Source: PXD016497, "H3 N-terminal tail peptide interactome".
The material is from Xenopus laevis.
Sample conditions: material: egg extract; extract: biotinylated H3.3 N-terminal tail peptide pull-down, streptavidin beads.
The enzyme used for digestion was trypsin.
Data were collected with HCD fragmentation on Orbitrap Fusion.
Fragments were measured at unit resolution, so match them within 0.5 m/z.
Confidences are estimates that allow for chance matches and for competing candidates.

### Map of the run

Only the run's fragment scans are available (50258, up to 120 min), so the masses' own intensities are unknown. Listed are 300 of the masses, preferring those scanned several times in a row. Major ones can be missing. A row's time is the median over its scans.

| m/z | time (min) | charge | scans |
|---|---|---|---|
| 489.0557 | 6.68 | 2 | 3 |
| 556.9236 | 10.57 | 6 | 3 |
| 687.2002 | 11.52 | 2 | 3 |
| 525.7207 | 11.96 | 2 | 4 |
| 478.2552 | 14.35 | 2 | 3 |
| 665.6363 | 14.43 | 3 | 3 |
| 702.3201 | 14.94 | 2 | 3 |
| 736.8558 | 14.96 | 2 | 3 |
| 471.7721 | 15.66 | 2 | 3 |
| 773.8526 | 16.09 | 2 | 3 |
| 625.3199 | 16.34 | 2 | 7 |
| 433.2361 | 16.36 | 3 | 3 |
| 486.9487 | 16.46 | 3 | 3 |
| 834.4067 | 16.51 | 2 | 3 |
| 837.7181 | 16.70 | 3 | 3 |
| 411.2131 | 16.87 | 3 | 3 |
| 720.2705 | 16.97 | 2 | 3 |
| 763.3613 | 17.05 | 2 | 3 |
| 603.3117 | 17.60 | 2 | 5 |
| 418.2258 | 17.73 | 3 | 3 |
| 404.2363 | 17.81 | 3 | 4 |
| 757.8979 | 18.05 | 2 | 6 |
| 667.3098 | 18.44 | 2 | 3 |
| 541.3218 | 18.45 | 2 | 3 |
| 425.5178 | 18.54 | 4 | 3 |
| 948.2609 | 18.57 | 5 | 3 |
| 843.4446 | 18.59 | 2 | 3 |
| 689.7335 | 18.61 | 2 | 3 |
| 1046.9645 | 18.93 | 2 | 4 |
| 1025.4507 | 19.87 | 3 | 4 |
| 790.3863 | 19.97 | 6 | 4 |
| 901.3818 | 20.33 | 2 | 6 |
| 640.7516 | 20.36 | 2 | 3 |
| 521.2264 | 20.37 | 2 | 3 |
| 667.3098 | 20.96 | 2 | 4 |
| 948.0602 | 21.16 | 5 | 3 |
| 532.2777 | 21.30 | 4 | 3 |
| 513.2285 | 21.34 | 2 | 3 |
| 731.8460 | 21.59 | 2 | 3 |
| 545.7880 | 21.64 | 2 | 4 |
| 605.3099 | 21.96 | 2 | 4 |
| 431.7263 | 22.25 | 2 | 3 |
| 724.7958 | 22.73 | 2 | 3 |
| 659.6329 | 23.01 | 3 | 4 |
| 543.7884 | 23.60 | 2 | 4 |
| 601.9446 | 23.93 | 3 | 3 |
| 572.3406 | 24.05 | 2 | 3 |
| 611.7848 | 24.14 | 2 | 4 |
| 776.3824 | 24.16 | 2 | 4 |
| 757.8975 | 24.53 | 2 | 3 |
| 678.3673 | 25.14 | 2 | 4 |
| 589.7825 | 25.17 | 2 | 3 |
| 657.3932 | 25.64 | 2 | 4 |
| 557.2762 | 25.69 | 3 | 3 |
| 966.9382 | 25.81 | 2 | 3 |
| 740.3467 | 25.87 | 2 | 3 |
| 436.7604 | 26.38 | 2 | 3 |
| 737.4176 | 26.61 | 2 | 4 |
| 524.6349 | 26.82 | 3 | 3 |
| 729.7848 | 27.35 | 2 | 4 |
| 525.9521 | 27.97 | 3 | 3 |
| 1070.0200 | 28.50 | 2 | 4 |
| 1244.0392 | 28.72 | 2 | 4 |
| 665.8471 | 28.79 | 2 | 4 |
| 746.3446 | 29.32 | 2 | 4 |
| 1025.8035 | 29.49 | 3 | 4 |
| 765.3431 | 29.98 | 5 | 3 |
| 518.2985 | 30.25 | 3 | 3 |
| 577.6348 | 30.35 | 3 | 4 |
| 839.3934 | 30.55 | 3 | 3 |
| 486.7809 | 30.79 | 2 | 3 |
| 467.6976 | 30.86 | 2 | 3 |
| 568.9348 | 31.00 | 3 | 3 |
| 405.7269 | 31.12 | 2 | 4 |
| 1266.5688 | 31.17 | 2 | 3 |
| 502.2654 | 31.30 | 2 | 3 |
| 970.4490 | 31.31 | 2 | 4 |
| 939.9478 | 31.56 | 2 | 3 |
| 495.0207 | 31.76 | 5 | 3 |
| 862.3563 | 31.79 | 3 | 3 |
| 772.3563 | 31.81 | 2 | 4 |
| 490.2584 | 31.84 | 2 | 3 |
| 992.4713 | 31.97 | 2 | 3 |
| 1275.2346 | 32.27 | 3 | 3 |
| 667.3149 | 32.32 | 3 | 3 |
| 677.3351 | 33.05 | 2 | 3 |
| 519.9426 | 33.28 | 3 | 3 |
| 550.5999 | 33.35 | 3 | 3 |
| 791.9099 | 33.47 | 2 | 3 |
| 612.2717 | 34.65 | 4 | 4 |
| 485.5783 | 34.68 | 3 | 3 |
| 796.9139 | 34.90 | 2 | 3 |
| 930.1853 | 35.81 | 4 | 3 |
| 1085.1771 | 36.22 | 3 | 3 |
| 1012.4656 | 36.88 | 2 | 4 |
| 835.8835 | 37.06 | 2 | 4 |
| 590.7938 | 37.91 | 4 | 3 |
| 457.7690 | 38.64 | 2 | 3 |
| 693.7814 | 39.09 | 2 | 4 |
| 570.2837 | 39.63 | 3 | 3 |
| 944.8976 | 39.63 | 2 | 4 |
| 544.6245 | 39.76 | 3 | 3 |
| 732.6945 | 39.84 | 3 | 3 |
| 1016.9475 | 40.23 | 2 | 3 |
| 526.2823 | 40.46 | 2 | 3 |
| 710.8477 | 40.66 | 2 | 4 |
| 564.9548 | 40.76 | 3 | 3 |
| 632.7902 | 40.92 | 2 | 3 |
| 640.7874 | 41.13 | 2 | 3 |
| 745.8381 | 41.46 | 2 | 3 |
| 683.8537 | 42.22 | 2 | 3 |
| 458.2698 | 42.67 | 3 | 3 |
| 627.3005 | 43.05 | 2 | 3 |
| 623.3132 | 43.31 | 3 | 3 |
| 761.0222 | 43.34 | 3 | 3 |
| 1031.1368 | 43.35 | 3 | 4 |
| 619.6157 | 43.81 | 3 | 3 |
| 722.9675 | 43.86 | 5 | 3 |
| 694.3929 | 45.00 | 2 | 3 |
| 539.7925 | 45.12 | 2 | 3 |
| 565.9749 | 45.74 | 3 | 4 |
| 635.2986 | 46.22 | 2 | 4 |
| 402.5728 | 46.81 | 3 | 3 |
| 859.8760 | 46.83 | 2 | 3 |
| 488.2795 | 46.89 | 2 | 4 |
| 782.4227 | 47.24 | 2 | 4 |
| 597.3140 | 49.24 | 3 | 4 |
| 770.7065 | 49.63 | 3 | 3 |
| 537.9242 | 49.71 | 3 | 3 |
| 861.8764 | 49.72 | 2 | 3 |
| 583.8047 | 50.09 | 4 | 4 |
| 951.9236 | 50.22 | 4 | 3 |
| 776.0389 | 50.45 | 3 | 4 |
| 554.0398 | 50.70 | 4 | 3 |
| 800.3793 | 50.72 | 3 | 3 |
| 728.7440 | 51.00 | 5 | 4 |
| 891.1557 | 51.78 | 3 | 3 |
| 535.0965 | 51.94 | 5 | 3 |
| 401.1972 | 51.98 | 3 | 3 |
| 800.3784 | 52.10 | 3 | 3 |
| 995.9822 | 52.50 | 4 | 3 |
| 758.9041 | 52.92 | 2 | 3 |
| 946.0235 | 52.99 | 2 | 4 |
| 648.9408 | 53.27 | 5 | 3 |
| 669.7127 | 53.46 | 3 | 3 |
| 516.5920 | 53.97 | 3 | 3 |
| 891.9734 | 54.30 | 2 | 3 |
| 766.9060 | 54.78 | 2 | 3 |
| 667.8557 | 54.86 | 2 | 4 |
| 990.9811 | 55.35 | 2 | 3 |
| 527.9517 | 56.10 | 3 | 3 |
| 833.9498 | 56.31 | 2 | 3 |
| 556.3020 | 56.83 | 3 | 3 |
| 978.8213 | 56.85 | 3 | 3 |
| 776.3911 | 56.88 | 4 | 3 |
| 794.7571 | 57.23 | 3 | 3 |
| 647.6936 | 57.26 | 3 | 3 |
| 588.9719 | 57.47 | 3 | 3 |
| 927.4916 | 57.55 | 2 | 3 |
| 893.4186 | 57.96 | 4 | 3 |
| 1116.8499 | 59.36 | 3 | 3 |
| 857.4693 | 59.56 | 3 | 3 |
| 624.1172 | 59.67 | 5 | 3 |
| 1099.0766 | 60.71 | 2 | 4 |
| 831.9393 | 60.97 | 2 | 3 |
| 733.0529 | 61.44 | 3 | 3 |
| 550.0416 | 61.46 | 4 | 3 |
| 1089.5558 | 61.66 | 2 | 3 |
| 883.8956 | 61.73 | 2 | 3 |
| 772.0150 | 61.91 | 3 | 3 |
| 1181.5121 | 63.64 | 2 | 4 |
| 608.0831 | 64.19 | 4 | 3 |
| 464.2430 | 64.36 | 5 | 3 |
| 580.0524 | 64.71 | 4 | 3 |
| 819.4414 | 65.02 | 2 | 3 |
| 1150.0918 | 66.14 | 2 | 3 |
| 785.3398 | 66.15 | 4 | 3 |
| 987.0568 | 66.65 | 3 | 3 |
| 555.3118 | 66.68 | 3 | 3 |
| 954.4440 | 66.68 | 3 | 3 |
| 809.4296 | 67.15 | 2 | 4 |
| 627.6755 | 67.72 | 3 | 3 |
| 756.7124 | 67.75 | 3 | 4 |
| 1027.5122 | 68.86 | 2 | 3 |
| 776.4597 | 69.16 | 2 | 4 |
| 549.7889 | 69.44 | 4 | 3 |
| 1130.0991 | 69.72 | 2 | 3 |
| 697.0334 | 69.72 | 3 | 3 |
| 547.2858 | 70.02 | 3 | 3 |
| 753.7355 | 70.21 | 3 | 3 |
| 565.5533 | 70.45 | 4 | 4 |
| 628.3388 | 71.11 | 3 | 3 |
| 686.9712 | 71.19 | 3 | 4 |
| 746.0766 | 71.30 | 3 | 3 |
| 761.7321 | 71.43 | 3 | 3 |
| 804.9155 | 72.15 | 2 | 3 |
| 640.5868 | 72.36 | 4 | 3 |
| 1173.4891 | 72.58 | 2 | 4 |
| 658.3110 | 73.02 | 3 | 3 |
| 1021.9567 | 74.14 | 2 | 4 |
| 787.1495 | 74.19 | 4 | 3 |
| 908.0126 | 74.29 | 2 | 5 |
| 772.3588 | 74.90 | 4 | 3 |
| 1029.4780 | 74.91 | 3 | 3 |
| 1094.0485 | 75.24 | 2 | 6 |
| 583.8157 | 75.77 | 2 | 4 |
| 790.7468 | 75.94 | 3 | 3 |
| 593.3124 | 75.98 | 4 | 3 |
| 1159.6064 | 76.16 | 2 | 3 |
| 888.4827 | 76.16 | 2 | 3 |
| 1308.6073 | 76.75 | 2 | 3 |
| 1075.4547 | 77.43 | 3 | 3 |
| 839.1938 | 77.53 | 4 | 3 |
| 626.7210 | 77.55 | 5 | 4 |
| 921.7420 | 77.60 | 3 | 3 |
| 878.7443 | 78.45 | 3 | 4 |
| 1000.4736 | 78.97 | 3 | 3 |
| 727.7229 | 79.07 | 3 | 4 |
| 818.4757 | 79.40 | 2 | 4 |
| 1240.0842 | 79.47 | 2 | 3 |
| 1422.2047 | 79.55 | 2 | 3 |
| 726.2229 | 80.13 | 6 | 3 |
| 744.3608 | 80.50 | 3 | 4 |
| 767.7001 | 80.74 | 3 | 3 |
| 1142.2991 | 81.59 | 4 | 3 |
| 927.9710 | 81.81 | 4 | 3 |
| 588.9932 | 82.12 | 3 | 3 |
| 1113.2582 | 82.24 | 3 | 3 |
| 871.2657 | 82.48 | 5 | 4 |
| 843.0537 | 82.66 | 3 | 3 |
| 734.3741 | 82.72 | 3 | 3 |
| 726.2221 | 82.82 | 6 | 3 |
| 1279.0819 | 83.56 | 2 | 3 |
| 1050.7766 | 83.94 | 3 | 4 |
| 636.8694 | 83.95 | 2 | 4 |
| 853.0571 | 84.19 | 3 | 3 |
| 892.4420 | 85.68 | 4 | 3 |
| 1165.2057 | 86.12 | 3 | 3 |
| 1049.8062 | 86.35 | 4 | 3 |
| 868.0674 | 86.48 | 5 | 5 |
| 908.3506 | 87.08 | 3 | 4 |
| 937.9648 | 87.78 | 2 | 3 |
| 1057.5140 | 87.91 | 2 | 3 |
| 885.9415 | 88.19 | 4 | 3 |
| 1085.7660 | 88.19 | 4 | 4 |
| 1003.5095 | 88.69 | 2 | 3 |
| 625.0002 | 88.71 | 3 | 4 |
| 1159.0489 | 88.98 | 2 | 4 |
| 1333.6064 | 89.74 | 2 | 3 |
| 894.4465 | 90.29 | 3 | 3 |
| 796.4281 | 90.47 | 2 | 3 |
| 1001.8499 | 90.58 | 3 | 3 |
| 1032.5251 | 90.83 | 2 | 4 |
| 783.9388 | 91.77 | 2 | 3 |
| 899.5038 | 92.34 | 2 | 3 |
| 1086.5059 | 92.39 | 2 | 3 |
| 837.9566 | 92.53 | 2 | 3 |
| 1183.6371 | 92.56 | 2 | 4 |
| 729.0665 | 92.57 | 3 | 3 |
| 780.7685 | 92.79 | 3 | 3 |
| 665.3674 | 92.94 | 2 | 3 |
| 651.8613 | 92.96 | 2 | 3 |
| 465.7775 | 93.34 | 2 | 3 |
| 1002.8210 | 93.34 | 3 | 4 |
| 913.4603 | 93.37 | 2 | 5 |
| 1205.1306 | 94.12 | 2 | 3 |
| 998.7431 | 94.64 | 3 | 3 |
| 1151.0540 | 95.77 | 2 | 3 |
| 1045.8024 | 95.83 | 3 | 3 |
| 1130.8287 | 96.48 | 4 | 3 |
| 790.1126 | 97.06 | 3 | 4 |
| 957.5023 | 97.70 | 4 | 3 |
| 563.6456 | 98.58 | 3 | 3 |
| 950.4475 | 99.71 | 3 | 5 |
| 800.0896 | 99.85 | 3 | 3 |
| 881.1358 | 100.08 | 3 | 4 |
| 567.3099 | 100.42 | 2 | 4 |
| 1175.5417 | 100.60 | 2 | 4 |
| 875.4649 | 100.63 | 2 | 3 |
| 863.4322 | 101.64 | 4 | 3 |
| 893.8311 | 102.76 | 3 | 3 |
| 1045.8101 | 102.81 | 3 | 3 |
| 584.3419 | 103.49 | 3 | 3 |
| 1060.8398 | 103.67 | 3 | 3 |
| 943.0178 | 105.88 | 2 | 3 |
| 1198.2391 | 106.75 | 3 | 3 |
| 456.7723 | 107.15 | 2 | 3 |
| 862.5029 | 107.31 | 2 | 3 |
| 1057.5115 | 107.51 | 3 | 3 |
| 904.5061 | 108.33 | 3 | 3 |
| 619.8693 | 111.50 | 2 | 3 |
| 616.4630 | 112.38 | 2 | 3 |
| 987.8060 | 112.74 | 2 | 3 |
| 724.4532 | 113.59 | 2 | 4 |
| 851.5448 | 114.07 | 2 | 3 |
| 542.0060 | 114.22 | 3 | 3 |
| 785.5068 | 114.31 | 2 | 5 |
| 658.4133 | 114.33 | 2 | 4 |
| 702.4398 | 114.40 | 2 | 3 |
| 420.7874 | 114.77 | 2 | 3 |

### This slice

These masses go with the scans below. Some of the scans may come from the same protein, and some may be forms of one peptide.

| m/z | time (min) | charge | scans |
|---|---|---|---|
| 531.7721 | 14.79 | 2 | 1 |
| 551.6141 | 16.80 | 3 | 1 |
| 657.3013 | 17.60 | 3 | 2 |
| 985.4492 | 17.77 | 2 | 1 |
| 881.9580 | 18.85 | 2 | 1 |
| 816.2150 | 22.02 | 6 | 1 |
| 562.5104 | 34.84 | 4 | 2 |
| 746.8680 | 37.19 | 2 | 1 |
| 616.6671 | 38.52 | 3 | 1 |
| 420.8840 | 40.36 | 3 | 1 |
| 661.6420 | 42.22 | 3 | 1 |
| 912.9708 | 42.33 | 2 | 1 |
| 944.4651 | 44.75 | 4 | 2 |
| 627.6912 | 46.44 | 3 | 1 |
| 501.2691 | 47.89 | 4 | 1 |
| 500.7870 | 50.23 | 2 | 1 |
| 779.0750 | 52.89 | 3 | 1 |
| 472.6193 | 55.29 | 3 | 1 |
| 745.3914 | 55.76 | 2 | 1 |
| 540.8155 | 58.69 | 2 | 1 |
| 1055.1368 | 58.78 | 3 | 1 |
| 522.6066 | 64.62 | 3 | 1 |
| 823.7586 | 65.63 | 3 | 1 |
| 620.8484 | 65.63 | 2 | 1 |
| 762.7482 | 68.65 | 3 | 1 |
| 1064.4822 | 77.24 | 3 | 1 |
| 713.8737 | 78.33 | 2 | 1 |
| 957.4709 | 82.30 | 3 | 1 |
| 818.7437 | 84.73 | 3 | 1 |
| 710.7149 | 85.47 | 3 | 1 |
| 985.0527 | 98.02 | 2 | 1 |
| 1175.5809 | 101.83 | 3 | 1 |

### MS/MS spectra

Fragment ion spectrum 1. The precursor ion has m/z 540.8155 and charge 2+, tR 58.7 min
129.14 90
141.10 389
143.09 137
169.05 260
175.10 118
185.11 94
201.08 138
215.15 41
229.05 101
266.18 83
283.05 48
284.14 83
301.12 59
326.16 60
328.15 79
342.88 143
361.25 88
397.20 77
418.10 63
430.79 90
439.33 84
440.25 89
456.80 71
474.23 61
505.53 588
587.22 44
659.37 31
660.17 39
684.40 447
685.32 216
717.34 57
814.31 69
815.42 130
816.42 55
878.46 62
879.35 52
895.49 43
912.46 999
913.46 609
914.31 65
Candidates: {"APPMPLLSVR": "99%"}
Protein: Eukaryotic translation initiation factor 2A (eif2a, Q7ZY11)
Annotated peaks: 141.10 a2 | 169.05 b2 | 175.10 y1 | 266.18 b3 | 342.88 y6(2+) | 361.25 y3 | 397.20 b4 | 456.80 y8(2+) | 474.23 y4 | 505.53 y9(2+) | 587.22 y5 | 684.40 y6 | 685.32 y6 isotope | 815.42 y7 | 816.42 y7 isotope | 878.46 a9 | 895.49 y8-NH3 | 912.46 y8 | 913.46 y8 isotope

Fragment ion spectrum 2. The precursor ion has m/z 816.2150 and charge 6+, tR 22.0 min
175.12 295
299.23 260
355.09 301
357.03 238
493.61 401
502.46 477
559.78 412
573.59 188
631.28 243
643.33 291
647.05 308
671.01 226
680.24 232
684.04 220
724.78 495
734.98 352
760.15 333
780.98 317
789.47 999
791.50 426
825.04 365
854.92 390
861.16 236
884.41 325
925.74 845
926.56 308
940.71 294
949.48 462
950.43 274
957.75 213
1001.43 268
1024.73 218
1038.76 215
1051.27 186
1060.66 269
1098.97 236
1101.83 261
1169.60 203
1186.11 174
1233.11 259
Candidates: no confident match

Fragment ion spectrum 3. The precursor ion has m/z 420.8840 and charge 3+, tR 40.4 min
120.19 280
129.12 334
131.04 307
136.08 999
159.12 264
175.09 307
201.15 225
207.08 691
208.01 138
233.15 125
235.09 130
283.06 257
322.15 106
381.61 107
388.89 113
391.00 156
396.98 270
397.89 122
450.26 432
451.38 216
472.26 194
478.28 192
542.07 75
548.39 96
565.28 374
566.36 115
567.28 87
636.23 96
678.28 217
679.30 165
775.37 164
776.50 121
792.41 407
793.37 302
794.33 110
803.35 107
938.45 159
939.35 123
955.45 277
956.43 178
Candidates: {"ASFYNLDKFR": "99%"}
Protein: Splicing factor 45 (MGC84102, Q3KQE6)
Annotated peaks: 120.19 imm F | 131.04 a2 | 136.08 imm Y | 159.12 b2 | 175.09 y1 | 235.09 b4(2+) | 283.06 b5-H2O(2+) or y4(2+) | 322.15 y2 | 396.98 y6(2+) | 450.26 y3 | 478.28 y7(2+) | 565.28 y4 | 566.36 y4 isotope | 678.28 y5 or b6-H2O | 775.37 y6-NH3 | 792.41 y6 | 938.45 y7-NH3 | 955.45 y7 | 956.43 y7 isotope

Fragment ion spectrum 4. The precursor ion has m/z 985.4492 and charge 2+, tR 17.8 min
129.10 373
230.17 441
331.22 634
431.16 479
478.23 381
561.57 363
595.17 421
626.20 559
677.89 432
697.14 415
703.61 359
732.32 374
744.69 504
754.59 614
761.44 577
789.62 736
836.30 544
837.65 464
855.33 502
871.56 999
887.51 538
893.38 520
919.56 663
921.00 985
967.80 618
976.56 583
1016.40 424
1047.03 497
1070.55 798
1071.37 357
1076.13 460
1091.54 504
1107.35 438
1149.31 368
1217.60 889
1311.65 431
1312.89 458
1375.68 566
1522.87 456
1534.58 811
Candidates: {"SSSADFGTFNSTAHSAAPSK": "90%"}
Protein: a variant or close relative of Arf-GAP domain and FG repeat-containing protein 1 isoform X3 (agfg1.L, A0A8J0VDJ3)
Annotated peaks: 129.10 y1-H2O | 331.22 y3 | 595.17 b6 | 697.14 y7 | 976.56 p-H2O(2+) | 1070.55 y11 | 1071.37 y11 isotope | 1217.60 y12 | 1375.68 y14 | 1522.87 y15

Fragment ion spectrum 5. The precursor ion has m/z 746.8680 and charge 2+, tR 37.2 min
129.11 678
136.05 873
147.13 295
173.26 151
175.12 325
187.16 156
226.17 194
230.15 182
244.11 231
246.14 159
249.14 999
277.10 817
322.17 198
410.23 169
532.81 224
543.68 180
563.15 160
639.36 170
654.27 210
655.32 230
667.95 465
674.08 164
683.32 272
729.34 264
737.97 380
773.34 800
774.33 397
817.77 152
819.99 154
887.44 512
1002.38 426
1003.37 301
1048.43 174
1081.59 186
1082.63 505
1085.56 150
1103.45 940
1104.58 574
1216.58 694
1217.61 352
Candidates: {"IYLTDNPEETAAR": "99%"}
Protein: DCC-interacting protein 13-alpha (appl1.L, Q6P9I3)
Annotated peaks: 136.05 imm Y | 175.12 y1 | 246.14 y2 | 249.14 a2 | 277.10 b2 | 737.97 p-H2O(2+) | 773.34 y7 | 774.33 y7 isotope | 887.44 y8 | 1002.38 y9 | 1003.37 y9 isotope | 1103.45 y10 | 1104.58 y10 isotope | 1216.58 y11 | 1217.61 y11 isotope

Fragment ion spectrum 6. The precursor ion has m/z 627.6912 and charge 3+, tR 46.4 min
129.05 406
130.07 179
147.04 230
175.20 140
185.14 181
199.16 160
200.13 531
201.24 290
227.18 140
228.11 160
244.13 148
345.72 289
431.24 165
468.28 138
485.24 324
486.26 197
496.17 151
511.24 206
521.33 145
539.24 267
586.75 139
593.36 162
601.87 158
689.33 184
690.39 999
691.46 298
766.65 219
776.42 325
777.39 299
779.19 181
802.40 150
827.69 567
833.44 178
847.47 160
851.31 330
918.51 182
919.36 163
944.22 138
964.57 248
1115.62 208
Candidates: {"NLPPSGTVPASGIPPHVIK": "90%"}
Protein: Ras GTPase-activating protein-binding protein 2 isoform X1 (g3bp2.S, A0A8J0U0K7)
Annotated peaks: 129.05 y1-H2O | 147.04 y1 | 200.13 a2 | 228.11 b2 | 345.72 y6(2+) | 496.17 y4 | 511.24 b11(2+) | 593.36 y5 | 690.39 y6 | 691.46 y6 isotope | 779.19 y16(2+) | 802.40 b17-H2O(2+) | 827.69 y17(2+) | 1115.62 y11

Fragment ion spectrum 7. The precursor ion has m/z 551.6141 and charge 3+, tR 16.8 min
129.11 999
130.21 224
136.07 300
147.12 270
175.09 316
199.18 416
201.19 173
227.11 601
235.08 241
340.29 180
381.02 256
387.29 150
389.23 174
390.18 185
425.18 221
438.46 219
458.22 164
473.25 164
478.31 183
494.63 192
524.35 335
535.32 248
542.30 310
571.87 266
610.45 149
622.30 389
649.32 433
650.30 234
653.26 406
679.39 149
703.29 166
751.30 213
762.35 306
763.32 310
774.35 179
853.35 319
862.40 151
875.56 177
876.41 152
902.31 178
Candidates: {"LPEYTVAQESGPPHK": "99%"}
Protein: Interferon-inducible double-stranded RNA-dependent protein kinase activator A homolog A (prkra-a, Q7ZYA5) (or a close relative)
Annotated peaks: 129.11 y1-H2O | 136.07 imm Y | 147.12 y1 | 340.29 b3 | 478.31 y4 | 535.32 y5 | 622.30 y6 | 703.29 b6 | 751.30 y7 | 774.35 b7 | 862.40 y8-NH3 | 902.31 b8

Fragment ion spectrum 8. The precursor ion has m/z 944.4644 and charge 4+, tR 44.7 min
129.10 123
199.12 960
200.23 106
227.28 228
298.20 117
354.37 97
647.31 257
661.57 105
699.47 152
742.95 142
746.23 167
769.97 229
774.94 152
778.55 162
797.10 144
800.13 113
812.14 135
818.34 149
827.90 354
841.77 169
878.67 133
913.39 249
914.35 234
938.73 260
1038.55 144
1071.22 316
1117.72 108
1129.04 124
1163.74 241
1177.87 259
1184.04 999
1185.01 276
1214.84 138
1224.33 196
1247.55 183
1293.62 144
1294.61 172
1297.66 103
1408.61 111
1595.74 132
Candidates: {"LIAASSRPNQPNAEGQFVVLSSSQSEESDVGEEGKK": "90%"}
Protein: DCC-interacting protein 13-alpha (appl1.L, Q6P9I3)
Annotated peaks: 129.10 y1-H2O | 199.12 a2 | 227.28 b2 | 298.20 b3 | 647.31 y6 | 699.47 b7 | 778.55 b8-H2O | 913.39 y26(3+) | 1038.55 b10 | 1071.22 y20(2+) | 1117.72 b11-H2O | 1163.74 y22(2+) | 1177.87 b23(2+) or y34-H2O(3+) | 1184.04 y34(3+) | 1293.62 y12 | 1595.74 y15

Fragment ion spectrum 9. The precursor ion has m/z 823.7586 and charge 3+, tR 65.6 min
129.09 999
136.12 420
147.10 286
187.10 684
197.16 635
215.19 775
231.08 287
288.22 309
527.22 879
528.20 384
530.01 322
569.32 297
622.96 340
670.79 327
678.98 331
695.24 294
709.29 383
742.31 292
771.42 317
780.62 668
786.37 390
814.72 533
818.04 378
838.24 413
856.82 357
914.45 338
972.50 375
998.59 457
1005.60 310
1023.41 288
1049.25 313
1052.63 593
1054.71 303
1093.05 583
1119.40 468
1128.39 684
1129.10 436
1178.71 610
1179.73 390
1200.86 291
Candidates: {"ITADELKLKTEEETELVHEEL": "90%"}
Protein: peptidylprolyl isomerase (fkbp10.L, Q9I8P8)
Annotated peaks: 187.10 a2 | 197.16 b2-H2O | 215.19 b2 | 527.22 y4 | 528.20 y4 isotope | 678.98 y11(2+) | 742.31 b13-H2O(2+) or b13-NH3(2+) | 771.42 b7 | 786.37 y20(3+) | 818.04 p-H2O(3+) | 914.45 y15(2+) | 972.50 b17(2+) | 1093.05 y18(2+) | 1128.39 y19(2+) | 1178.71 y20(2+)

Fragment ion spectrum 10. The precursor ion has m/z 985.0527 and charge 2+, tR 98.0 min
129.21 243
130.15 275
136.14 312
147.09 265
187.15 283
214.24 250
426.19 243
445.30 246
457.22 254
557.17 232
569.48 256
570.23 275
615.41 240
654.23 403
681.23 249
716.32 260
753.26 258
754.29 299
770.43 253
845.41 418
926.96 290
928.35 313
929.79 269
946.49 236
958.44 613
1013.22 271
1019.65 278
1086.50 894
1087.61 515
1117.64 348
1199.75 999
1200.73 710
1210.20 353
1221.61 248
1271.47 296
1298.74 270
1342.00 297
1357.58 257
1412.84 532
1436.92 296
Candidates: {"TLDGGLNVIQLETAVGAAVK": "99%"}
Protein: UTP--glucose-1-phosphate uridylyltransferase (XELAEV_18026509mg, A0A974CVQ8)
Annotated peaks: 129.21 y1-H2O | 130.15 y1-NH3 | 147.09 y1 | 187.15 a2 | 426.19 b5-H2O | 445.30 y5 | 557.17 b6 | 615.41 y7 | 654.23 b7-NH3 | 716.32 y8 | 753.26 b8-NH3 | 770.43 b8 | 845.41 y9 | 958.44 y10 | 1086.50 y11 | 1087.61 y11 isotope | 1199.75 y12 | 1200.73 y12 isotope | 1298.74 y13 | 1412.84 y14

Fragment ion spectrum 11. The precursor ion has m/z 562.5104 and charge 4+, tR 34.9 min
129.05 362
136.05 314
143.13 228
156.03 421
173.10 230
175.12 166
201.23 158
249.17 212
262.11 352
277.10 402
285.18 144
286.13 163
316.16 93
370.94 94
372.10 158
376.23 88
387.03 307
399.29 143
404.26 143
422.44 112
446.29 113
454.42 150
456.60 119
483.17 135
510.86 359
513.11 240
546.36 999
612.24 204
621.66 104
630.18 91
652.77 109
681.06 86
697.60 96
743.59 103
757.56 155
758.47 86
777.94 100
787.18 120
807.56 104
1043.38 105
Candidates: {"SLFHNAHVNALPNGYEE(-18.01)SEH": "55%", "SLFHNAHVNALPNGYE(-18.01)ESEH": "20%", "SLFHNAHVNALPNGYEES(-18.01)EH": "10%"}
The fragments leave the site open.
Protein: Cytochrome c oxidase subunit (cox6a1.L, Q4FZP3)
Annotated peaks, taking the likeliest candidate: 136.05 imm Y | 143.13 y2(2+) | 156.03 y1 | 173.10 a2 | 201.23 b2 | 285.18 y2 | 372.10 y3 | 404.26 b7(2+) | 483.17 y4 | 510.86 b9(2+) | 546.36 b10(2+) | 612.24 y5 | 1043.38 y9

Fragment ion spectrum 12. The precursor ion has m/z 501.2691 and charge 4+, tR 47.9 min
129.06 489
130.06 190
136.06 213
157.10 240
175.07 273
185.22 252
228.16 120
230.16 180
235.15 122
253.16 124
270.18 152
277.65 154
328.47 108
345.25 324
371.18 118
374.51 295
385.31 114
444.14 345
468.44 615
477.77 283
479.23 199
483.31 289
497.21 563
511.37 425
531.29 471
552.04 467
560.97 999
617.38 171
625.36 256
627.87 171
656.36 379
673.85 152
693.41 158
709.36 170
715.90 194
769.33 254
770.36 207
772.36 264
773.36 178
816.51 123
Candidates: not identified

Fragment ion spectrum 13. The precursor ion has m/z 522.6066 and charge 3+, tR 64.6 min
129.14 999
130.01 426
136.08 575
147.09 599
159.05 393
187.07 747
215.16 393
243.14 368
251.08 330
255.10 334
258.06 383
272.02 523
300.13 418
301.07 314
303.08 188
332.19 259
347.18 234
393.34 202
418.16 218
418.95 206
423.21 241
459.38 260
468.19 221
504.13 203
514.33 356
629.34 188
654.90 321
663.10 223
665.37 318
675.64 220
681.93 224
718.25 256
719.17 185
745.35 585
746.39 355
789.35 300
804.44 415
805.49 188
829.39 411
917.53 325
Candidates: {"AGELDYLEETLKGK": "99%"}
Protein: Hyaluronan-mediated motility receptor (RHAMM) L homeolog (hmmr.L, Q6DD84)
Annotated peaks: 129.14 b2 or y1-H2O | 136.08 imm Y | 147.09 y1 | 258.06 b3 | 332.19 y3 | 459.38 y8(2+) | 468.19 b5-H2O | 654.90 y11(2+) | 681.93 b12(2+) | 804.44 y7 | 805.49 y7 isotope | 917.53 y8

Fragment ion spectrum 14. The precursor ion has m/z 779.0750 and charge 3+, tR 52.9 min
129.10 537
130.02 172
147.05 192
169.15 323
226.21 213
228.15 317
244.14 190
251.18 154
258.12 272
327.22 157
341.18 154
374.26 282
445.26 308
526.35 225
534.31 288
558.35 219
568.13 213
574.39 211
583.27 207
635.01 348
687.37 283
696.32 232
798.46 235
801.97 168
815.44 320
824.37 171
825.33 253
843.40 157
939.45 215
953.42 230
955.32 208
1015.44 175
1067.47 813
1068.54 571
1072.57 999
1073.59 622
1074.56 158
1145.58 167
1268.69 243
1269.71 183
Candidates: {"KPPNQMQENPVGSLQELAVQK": "99%"}
Protein: Interferon-inducible double-stranded RNA-dependent protein kinase activator A homolog A (prkra-a, Q7ZYA5) (or a close relative)
Annotated peaks: 129.10 y1-H2O | 147.05 y1 | 226.21 b2 | 258.12 y2-NH3 | 374.26 y3 | 445.26 y4 | 534.31 b9(2+) | 558.35 y5 | 583.27 b10(2+) | 635.01 y12(2+) | 687.37 y6 | 696.32 b6 | 798.46 y7-NH3 | 815.44 y7 | 824.37 b7 | 825.33 b15(2+) | 953.42 b8 | 1015.44 y9 | 1067.47 b9 | 1068.54 b9 isotope | 1072.57 y10 | 1073.59 y10 isotope | 1268.69 y12 | 1269.71 y12 isotope

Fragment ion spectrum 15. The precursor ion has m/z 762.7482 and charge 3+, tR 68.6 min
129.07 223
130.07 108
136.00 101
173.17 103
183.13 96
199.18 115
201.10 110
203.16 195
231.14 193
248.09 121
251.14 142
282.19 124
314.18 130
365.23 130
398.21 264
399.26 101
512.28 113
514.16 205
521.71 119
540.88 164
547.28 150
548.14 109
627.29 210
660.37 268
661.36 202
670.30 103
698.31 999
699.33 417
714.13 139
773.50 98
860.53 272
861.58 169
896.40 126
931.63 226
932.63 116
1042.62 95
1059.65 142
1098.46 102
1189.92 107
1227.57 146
Candidates: {"RNQDLAPTTTEQASILSLVTK": "99%"}
Protein: Interleukin enhancer-binding factor 2 homolog isoform X1 (ilf2.S, A0A8J0TQU3)
Annotated peaks: 129.07 a1 or y1-H2O | 136.00 b2(2+) | 231.14 y2-NH3 or y4(2+) | 248.09 y2 | 314.18 b5(2+) | 398.21 b7(2+) | 514.16 b4 | 540.88 b10-H2O(2+) | 547.28 y5 | 627.29 b5 | 660.37 y6 | 670.30 a6 | 698.31 b6 | 699.33 b6 isotope | 714.13 b13(2+) | 773.50 y7 | 860.53 y8 | 861.58 y8 isotope | 896.40 b8 | 931.63 y9 | 932.63 y9 isotope | 1059.65 y10 | 1098.46 b10 | 1227.57 b11

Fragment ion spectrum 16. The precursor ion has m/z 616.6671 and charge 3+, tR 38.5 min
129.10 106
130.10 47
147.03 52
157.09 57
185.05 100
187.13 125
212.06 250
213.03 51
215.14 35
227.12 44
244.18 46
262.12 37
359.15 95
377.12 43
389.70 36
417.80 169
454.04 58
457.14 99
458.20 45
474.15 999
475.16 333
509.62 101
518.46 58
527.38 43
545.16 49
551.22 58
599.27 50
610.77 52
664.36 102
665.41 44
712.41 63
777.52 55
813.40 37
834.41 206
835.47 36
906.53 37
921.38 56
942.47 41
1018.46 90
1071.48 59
Candidates: {"SRPINSGTEEILEKFK": "99%"}
Protein: Trifunctional enzyme subunit alpha, mitochondrial (XELAEV_18028315mg, A0A974CZF0)
Annotated peaks: 129.10 y1-H2O | 147.03 y1 | 212.06 y3(2+) | 227.12 b2-NH3 | 244.18 b2 | 509.62 y8-H2O(2+) or y8-NH3(2+) | 518.46 y8(2+) | 527.38 b10-H2O(2+) | 610.77 p-H2O(3+) | 664.36 y5 | 665.41 y5 isotope | 712.41 b7 | 777.52 y6 | 813.40 b8 | 906.53 y7 | 942.47 b9 | 1018.46 y8-NH3 | 1071.48 b10

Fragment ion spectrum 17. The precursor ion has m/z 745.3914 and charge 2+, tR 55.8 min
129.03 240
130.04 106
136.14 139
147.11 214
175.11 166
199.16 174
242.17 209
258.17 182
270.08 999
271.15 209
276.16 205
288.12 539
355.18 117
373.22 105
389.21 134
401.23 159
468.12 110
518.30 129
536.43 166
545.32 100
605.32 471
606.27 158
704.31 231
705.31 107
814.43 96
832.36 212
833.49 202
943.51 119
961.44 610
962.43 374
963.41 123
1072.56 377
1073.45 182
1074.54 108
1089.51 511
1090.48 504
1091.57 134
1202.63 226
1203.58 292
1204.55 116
Candidates: {"SSLLQEQVSELEK": "99%"}
Protein: Centrosomal protein 85kDa S homeolog (cep85.S, A0A8J0Q356)
Annotated peaks: 129.03 y1-H2O | 147.11 y1 or a2 | 175.11 b2 | 258.17 y2-H2O | 270.08 b3-H2O | 276.16 y2 | 288.12 b3 | 373.22 a4 | 389.21 y3 | 401.23 b4 | 518.30 y4 | 536.43 y9-H2O(2+) | 545.32 y9(2+) | 605.32 y5 | 606.27 y5 isotope | 704.31 y6 | 705.31 y6 isotope | 814.43 y7-H2O | 832.36 y7 | 943.51 y8-H2O | 961.44 y8 | 962.43 y8 isotope | 1089.51 y9 | 1202.63 y10

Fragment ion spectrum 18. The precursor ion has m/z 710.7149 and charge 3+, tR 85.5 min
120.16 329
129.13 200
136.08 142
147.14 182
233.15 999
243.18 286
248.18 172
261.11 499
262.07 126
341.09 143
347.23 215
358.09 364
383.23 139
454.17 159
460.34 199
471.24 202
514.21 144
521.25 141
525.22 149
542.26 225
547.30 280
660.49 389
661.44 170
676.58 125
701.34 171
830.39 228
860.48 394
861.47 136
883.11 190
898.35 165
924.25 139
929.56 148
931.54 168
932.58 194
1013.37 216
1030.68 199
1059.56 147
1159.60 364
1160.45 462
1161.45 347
Against scan 15, this peptide measures about 156.10 Da lighter. Recurring here: scan 15's y2, y5, y6, y8, y9 and y10. Moved by the same mass: that scan's b4 to 358.09 (b3 here), b5 to 471.24 (b4 here), b6 to 542.26 (b5 here).
Candidates: {"NQDLAPTTTEQASILSLVTK": "99%"}
Protein: Interleukin enhancer-binding factor 2 homolog isoform X1 (ilf2.S, A0A8J0TQU3)
Annotated peaks: 129.13 y1-H2O | 147.14 y1 | 243.18 b2 | 248.18 y2 | 341.09 b3-NH3 | 347.23 y3 | 358.09 b3 | 454.17 b4-NH3 | 460.34 y4 | 471.24 b4 | 525.22 b5-NH3 | 542.26 b5 | 547.30 y5 | 660.49 y6 | 661.44 y6 isotope | 830.39 y16(2+) | 860.48 y8 | 861.47 y8 isotope | 931.54 y9 | 1059.56 y10

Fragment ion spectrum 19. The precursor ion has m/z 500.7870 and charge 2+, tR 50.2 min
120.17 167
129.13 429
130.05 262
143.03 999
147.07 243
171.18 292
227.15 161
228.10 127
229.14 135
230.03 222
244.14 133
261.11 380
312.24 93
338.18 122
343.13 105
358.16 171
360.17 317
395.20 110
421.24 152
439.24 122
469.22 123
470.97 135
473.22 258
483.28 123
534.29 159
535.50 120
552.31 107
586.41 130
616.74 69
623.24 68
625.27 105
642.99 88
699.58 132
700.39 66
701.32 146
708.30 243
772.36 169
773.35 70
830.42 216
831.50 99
Candidates: {"GIEDIIVNK": "99%"}
Protein: Crooked neck-like protein 1 (crnkl1.S, A0A1L8G1S0)
Annotated peaks: 129.13 y1-H2O | 143.03 a2 | 147.07 y1 | 171.18 b2 | 244.14 y2-NH3 | 261.11 y2 | 343.13 y3-NH3 | 360.17 y3 | 473.22 y4 | 586.41 y5 | 623.24 b6-H2O | 701.32 y6 | 830.42 y7 | 831.50 y7 isotope

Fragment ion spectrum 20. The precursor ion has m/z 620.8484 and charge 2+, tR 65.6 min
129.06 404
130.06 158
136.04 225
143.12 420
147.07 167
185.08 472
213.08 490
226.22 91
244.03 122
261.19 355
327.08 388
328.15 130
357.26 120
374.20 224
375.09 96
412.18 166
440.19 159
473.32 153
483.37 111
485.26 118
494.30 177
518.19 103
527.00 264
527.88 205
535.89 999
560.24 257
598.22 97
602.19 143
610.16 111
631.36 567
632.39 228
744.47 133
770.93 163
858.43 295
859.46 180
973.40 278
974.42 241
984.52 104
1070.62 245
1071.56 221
Candidates: {"GLPDNIASVLNK": "99%"}
Protein: UTP--glucose-1-phosphate uridylyltransferase (XELAEV_18026509mg, A0A974CVQ8)
Annotated peaks: 129.06 y1-H2O | 143.12 a2 | 147.07 y1 | 244.03 y2-NH3 | 261.19 y2 | 357.26 y3-NH3 | 374.20 y3 | 473.32 y4 | 535.89 y10(2+) | 560.24 y5 | 610.16 b6 | 631.36 y6 | 632.39 y6 isotope | 744.47 y7 | 858.43 y8 | 859.46 y8 isotope | 973.40 y9 | 1070.62 y10

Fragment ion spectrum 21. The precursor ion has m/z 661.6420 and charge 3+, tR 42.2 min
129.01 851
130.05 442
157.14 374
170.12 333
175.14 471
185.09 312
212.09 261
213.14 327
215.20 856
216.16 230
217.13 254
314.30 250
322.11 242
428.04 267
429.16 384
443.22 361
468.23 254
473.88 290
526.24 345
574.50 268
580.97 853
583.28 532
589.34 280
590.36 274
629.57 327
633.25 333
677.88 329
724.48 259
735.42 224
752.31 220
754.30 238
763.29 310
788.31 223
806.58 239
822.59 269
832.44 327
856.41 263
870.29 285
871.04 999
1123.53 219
Candidates: {"LAEDAPNFDGPSADGPPGQK": "90%"}
Protein: Eukaryotic translation initiation factor 4 gamma 2 (NAT1, Q5KTT8)
Annotated peaks: 129.01 y1-H2O | 157.14 a2 | 185.09 b2 | 215.20 y4(2+) or b4(2+) | 429.16 y4 or b4 | 468.23 y10-H2O(2+) | 526.24 y5 | 583.28 y6 | 752.31 y8-NH3 | 856.41 y9

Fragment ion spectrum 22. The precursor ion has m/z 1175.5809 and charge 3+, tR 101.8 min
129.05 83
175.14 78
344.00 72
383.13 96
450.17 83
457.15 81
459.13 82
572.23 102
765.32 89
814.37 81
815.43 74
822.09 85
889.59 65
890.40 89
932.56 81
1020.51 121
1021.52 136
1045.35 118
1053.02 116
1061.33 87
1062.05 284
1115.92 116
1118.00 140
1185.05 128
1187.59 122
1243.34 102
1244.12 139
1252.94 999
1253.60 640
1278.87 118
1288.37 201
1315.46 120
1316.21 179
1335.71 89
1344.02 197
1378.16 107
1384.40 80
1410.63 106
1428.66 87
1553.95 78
Candidates: {"ITFSGEADQAPGVEPGDIVLVLQEQDHEVFQR isolated at M+1": "60%", "ITFSGEADQAPGVEPGDIVLVLQ(+0.98)EQDHEVFQR": "10%", "ITFSGEADQ(+0.98)APGVEPGDIVLVLQEQDHEVFQR": "5%"}
Protein: DnaJ homolog subfamily A member 2 (dnaja2.L, Q7ZWL4), if the peptide is right
Annotated peaks, taking the likeliest candidate: 175.14 y1 | 344.00 b3-H2O | 450.17 y3 | 932.56 b9-NH3 | 1020.51 b10 | 1062.05 y18(2+) | 1187.59 y9 | 1244.12 y22-NH3(2+) or y22-H2O(2+) | 1252.94 y22(2+) | 1288.37 y23(2+) | 1315.46 y10 | 1410.63 y11-H2O | 1428.66 y11

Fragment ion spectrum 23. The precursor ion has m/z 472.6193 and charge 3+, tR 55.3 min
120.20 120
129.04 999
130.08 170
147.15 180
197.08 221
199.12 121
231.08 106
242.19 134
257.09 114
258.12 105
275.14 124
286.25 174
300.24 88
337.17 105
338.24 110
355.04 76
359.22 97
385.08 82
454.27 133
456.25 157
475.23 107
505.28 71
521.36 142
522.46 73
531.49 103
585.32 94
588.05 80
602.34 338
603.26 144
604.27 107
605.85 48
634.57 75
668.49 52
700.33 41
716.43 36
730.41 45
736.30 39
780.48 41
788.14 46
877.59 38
Candidates: {"QLLLAFKPVMQK": "99%"}
Protein: Eukaryotic translation initiation factor 4 gamma 2 (NAT1, Q5KTT8)
Annotated peaks: 120.20 imm F | 129.04 y1-H2O | 147.15 y1 | 242.19 b2 | 257.09 y2-H2O | 275.14 y2 | 337.17 b3-H2O | 338.24 b3-NH3 | 456.25 b8(2+) | 475.23 y8(2+) | 505.28 y4 | 521.36 b5-H2O | 531.49 y9(2+) | 585.32 y5-NH3 | 588.05 y10(2+) | 602.34 y5 | 603.26 y5 isotope | 668.49 b6-H2O | 730.41 y6 | 877.59 y7

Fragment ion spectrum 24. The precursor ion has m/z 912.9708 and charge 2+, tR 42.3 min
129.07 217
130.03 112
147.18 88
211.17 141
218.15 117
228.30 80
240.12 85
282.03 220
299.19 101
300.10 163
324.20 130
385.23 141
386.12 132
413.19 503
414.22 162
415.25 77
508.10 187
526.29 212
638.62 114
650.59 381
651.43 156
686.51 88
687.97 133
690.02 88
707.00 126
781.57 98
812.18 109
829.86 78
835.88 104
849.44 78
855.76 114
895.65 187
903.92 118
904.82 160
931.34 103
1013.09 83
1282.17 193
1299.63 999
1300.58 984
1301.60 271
Candidates: {"DSPLLPEEEEQRAIAK": "99%"}
Protein: Eukaryotic translation initiation factor 4 gamma 2 (NAT1, Q5KTT8)
Annotated peaks: 129.07 y1-H2O | 147.18 y1 | 218.15 y2 | 282.03 b3-H2O | 300.10 b3 | 385.23 a4 or y4-NH3 | 413.19 b4 | 414.22 b4 isotope | 526.29 b5 | 650.59 y11(2+) | 686.51 y6 | 707.00 y12(2+) | 812.18 y14(2+) | 855.76 y15(2+) | 903.92 p-H2O(2+) | 1299.63 y11 | 1300.58 y11 isotope

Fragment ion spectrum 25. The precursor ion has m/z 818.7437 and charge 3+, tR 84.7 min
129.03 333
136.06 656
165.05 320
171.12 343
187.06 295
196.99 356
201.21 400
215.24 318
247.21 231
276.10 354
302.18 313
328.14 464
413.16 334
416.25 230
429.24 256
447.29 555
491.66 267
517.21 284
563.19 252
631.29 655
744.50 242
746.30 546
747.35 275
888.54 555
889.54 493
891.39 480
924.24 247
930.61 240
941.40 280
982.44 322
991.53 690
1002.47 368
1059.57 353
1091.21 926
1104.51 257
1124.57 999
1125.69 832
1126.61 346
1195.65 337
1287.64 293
Candidates: {"LTEAFVTEYLNNGNAADAINSVK": "90%"}
Protein: Eukaryotic translation initiation factor 4 gamma 2 (NAT1, Q5KTT8)
Annotated peaks: 129.03 y1-H2O | 136.06 imm Y | 187.06 a2 | 215.24 b2 | 429.24 y4-H2O | 447.29 y4 | 631.29 y6 | 744.50 b7-H2O | 746.30 y7 | 747.35 y7 isotope | 888.54 y9 | 891.39 b8 | 1002.47 y10 | 1059.57 y11 | 1287.64 y13

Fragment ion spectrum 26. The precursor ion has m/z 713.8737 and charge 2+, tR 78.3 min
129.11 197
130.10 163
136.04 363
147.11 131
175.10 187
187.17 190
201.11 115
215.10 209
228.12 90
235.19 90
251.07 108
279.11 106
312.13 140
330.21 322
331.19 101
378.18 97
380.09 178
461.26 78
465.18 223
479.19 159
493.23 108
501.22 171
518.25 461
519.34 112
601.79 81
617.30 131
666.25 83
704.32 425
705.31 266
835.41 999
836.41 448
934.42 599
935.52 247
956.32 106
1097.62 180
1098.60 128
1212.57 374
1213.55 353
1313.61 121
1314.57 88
Candidates: {"ITDYVMSVPFVR": "99%"}
Protein: Trifunctional enzyme subunit alpha, mitochondrial (XELAEV_18028315mg, A0A974CZF0)
Annotated peaks: 136.04 imm Y | 175.10 y1 | 187.17 a2 | 215.10 b2 | 312.13 b3-H2O | 330.21 b3 | 465.18 a4 | 493.23 b4 | 501.22 y4-NH3 | 518.25 y4 | 519.34 y4 isotope | 617.30 y5 | 704.32 y6 | 835.41 y7 | 836.41 y7 isotope | 934.42 y8 | 935.52 y8 isotope | 1097.62 y9 | 1098.60 y9 isotope | 1212.57 y10 | 1213.55 y10 isotope | 1313.61 y11 | 1314.57 y11 isotope

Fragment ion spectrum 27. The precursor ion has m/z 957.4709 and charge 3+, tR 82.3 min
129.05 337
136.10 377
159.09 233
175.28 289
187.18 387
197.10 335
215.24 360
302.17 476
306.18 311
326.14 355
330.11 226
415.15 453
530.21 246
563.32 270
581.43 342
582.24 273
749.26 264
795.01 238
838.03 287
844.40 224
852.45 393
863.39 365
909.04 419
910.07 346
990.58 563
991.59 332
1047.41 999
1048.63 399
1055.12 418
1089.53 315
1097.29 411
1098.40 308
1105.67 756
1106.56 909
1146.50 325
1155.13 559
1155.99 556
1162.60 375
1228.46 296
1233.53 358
Relative to scan 25, the neutral mass is about 416.18 Da heavier. Shared peaks include that scan's b2. Shifted by that mass: scan 25's y4 to 863.39 (y7 here), y6 to 1047.41 (y9 here), y7 to 1162.60 (y10 here).
Candidates: {"LTEAFVTEYLNNGNAADAINSVKEMR": "99%"}
Protein: Eukaryotic translation initiation factor 4 gamma 2 (NAT1, Q5KTT8)
Annotated peaks: 136.10 imm Y | 175.28 y1 | 187.18 a2 | 197.10 b2-H2O | 215.24 b2 | 306.18 y2 | 326.14 b3-H2O | 415.15 b4 | 563.32 y4 | 749.26 y6 | 795.01 y15(2+) | 852.45 y16(2+) | 863.39 y7 | 909.04 y17(2+) | 990.58 y18(2+) | 1047.41 y9 | 1055.12 y19(2+) | 1105.67 y20(2+) | 1155.13 y21(2+) | 1162.60 y10 | 1228.46 y22(2+) | 1233.53 y11

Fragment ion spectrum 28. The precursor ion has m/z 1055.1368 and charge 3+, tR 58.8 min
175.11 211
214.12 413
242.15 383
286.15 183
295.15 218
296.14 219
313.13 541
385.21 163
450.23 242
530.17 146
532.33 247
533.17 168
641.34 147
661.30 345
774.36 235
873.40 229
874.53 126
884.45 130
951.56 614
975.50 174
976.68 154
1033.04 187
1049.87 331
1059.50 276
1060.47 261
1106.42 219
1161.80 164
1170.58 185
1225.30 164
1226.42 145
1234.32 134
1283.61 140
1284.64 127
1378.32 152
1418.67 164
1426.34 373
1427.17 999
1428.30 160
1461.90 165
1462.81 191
Candidates: {"QLAPGMVQQM(+15.99)QS(-18.01)VCSDCNGEGEVINEKDR": "20%", "QLAPGM(+15.99)VQQMQS(-18.01)VCSDCNGEGEVINEKDR": "10%"}
The fragments leave the site open.
Protein: DnaJ homolog subfamily A member 2 (dnaja2.L, Q7ZWL4), if the peptide is right
Annotated peaks, taking the likeliest candidate: 175.11 y1 | 214.12 a2 | 242.15 b2 | 295.15 b3-H2O | 296.14 b3-NH3 | 313.13 b3 | 450.23 b5-NH3 | 530.17 y4-NH3 or y9(2+) | 661.30 y5 | 774.36 y6 | 873.40 y7 | 874.53 y7 isotope | 884.45 y16(2+) | 1059.50 y9 | 1106.42 y20(2+) | 1234.32 y22(2+) | 1283.61 y23(2+) | 1426.34 y26(2+) | 1461.90 y27(2+) | 1462.81 y13

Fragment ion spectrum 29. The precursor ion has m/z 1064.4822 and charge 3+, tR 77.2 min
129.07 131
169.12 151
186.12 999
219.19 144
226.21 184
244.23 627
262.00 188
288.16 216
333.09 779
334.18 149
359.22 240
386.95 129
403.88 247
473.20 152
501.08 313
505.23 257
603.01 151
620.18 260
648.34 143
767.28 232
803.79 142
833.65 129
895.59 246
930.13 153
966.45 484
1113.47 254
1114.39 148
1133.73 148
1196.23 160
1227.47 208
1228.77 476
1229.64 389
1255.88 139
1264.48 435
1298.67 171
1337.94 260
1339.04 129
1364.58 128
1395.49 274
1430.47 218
Candidates: {"ANFANFANFNSHTGTNANANFAQFDNFPK": "99%"}
Protein: Arf-GAP domain and FG repeat-containing protein 1 isoform X3 (agfg1.L, A0A8J0VDJ3)
Annotated peaks: 129.07 y1-H2O | 169.12 b2-NH3 | 186.12 b2 | 226.21 y2-H2O | 244.23 y2 | 333.09 b3 | 501.08 b5-NH3 | 505.23 y4 | 620.18 y5 | 648.34 b6-NH3 | 767.28 y6 | 895.59 y7 | 930.13 y25(3+) | 966.45 y8 | 1113.47 y9 or b21(2+) | 1227.47 y10 | 1228.77 y22(2+) | 1264.48 y23(2+) | 1298.67 y11 | 1337.94 y24(2+) | 1395.49 y12-NH3 | 1430.47 y26(2+)

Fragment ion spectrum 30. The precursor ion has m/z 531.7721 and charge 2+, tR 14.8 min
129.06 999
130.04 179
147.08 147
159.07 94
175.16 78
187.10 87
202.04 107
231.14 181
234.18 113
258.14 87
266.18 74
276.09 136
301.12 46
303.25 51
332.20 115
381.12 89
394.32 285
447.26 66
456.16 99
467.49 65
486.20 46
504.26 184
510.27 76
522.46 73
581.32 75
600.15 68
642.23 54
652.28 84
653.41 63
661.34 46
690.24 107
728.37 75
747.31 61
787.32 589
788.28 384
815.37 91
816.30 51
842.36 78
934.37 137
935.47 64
Candidates: {"KFPWGDGQK": "99%"}
Protein: Cytochrome c oxidase subunit (cox6a1.L, Q4FZP3)
Annotated peaks: 129.06 y1-H2O | 147.08 y1 | 159.07 imm W | 258.14 b2-H2O or y2-NH3 | 276.09 b2 | 332.20 y3 | 394.32 y7(2+) | 447.26 y4 | 486.20 y5-H2O | 504.26 y5 | 690.24 y6 | 787.32 y7 | 934.37 y8 | 935.47 y8 isotope

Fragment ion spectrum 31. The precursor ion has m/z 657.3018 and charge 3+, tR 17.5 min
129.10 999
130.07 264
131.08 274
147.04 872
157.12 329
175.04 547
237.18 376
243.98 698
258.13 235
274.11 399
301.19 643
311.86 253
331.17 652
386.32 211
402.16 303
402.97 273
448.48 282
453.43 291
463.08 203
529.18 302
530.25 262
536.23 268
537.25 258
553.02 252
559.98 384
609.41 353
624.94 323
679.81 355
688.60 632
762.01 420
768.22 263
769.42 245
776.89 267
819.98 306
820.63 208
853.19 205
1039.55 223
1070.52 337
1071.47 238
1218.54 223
Candidates: {"SSSADFGTFNSTAHSAAPSK": "99%"}
Protein: a variant or close relative of Arf-GAP domain and FG repeat-containing protein 1 isoform X3 (agfg1.L, A0A8J0VDJ3)
Annotated peaks: 129.10 y1-H2O | 147.04 y1 | 175.04 b2 | 237.18 y5(2+) | 331.17 y3 | 402.16 y4 | 536.23 y11(2+) | 609.41 y12(2+) | 688.60 y14(2+) | 762.01 y15(2+) | 768.22 y8 | 820.63 b17(2+) | 1070.52 y11 | 1071.47 y11 isotope

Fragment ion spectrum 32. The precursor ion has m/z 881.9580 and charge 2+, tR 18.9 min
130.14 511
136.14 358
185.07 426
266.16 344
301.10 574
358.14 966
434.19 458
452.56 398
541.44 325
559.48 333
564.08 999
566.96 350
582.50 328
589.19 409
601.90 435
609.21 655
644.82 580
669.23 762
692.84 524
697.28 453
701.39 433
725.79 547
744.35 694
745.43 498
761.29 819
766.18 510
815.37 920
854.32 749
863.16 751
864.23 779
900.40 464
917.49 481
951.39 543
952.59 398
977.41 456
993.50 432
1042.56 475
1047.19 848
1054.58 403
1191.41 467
Candidates: {"SPVQQSNAPIGGPATPGGK": "60%"}
Protein: Transcription factor Sox-3-A (sox3-a, P55863), if the peptide is right
Annotated peaks: 185.07 b2 | 358.14 y4 | 854.32 y10 | 951.39 y11 | 952.59 y11 isotope

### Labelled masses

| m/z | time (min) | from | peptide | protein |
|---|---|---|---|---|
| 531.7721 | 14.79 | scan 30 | KFPWGDGQK | cox6a1.L |
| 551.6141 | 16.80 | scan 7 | LPEYTVAQESGPPHK | prkra-a (or a close relative) |
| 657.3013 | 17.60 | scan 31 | SSSADFGTFNSTAHSAAPSK | a variant or close relative of agfg1.L |
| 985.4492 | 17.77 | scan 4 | SSSADFGTFNSTAHSAAPSK | a variant or close relative of agfg1.L |
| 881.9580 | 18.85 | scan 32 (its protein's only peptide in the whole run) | SPVQQSNAPIGGPATPGGK (uncertain) | sox3-a, if the peptide is right (rests on one peptide) |
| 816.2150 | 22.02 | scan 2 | not assigned | - |
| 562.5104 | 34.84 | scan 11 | SLFHNAHVNALPNGYEE(-18.01)SEH (site uncertain) | cox6a1.L |
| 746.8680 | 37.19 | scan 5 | IYLTDNPEETAAR | appl1.L |
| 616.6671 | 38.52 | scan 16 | SRPINSGTEEILEKFK | Trifunctional enzyme subunit alpha, mitochondrial (A0A974CZF0) |
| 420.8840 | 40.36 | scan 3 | ASFYNLDKFR | Splicing factor 45 (Q3KQE6) |
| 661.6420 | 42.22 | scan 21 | LAEDAPNFDGPSADGPPGQK | NAT1 |
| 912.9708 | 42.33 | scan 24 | DSPLLPEEEEQRAIAK | NAT1 |
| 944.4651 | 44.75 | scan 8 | LIAASSRPNQPNAEGQFVVLSSSQSEESDVGEEGKK | appl1.L |
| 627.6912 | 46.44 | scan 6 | NLPPSGTVPASGIPPHVIK | g3bp2.S |
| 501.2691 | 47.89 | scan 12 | not assigned | - |
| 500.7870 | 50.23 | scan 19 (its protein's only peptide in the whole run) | GIEDIIVNK | crnkl1.S (rests on one peptide) |
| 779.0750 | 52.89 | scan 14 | KPPNQMQENPVGSLQELAVQK | prkra-a (or a close relative) |
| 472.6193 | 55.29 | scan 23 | QLLLAFKPVMQK | NAT1 |
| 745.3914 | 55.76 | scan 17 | SSLLQEQVSELEK | cep85.S |
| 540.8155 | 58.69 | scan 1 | APPMPLLSVR | eif2a |
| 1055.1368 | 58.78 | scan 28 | QLAPGMVQQM(+15.99)QS(-18.01)VCSDCNGEGEVINEKDR (only a guess) | dnaja2.L, if the peptide is right |
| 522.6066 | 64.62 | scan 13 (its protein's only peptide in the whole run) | AGELDYLEETLKGK | hmmr.L (rests on one peptide) |
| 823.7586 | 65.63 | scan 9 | ITADELKLKTEEETELVHEEL | fkbp10.L |
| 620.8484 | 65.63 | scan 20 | GLPDNIASVLNK | UTP--glucose-1-phosphate uridylyltransferase (A0A974CVQ8) |
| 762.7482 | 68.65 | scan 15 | RNQDLAPTTTEQASILSLVTK | ilf2.S |
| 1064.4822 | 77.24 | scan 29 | ANFANFANFNSHTGTNANANFAQFDNFPK | agfg1.L |
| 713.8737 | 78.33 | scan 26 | ITDYVMSVPFVR | Trifunctional enzyme subunit alpha, mitochondrial (A0A974CZF0) |
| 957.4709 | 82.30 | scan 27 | LTEAFVTEYLNNGNAADAINSVKEMR | NAT1 |
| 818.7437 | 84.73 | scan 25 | LTEAFVTEYLNNGNAADAINSVK | NAT1 |
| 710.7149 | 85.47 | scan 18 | NQDLAPTTTEQASILSLVTK | ilf2.S |
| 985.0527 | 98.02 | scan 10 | TLDGGLNVIQLETAVGAAVK | UTP--glucose-1-phosphate uridylyltransferase (A0A974CVQ8) |
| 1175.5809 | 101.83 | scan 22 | ITFSGEADQAPGVEPGDIVLVLQEQDHEVFQR isolated at M+1 (uncertain) | dnaja2.L, if the peptide is right |

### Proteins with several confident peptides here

- Scans 4, 29 and 31: 2 peptides of Arf-GAP domain and FG repeat-containing protein 1 isoform X3 (agfg1.L, A0A8J0VDJ3) or of its close relatives.
- Scans 5 and 8: 2 peptides of DCC-interacting protein 13-alpha (appl1.L, Q6P9I3). These scans cover residues 377-389 and 666-701 of its 708 residues.
- Scans 7 and 14: 2 peptides of Interferon-inducible double-stranded RNA-dependent protein kinase activator A homolog A (prkra-a, Q7ZYA5). These scans cover residues 115-135 and 139-153 of its 309 residues. Each could also come from a close relative.
- Scans 10 and 20: 2 peptides of UTP--glucose-1-phosphate uridylyltransferase (XELAEV_18026509mg, A0A974CVQ8). These scans cover residues 96-107 and 358-377 of its 508 residues.
- Scans 11 and 30: 2 peptides of Cytochrome c oxidase subunit (cox6a1.L, Q4FZP3). These scans cover residues 83-111 of its 111 residues.
- Scans 15 and 18: 2 peptides of Interleukin enhancer-binding factor 2 homolog isoform X1 (ilf2.S, A0A8J0TQU3). These scans cover residues 64-84 of its 393 residues.
- Scans 16 and 26: 2 peptides of Trifunctional enzyme subunit alpha, mitochondrial (XELAEV_18028315mg, A0A974CZF0). These scans cover residues 265-276 and 642-657 of its 787 residues.
- Scans 21, 23, 24, 25 and 27: 5 peptides of Eukaryotic translation initiation factor 4 gamma 2 (NAT1, Q5KTT8). These scans cover residues 144-163, 194-209, 544-569 and 803-814 of its 903 residues.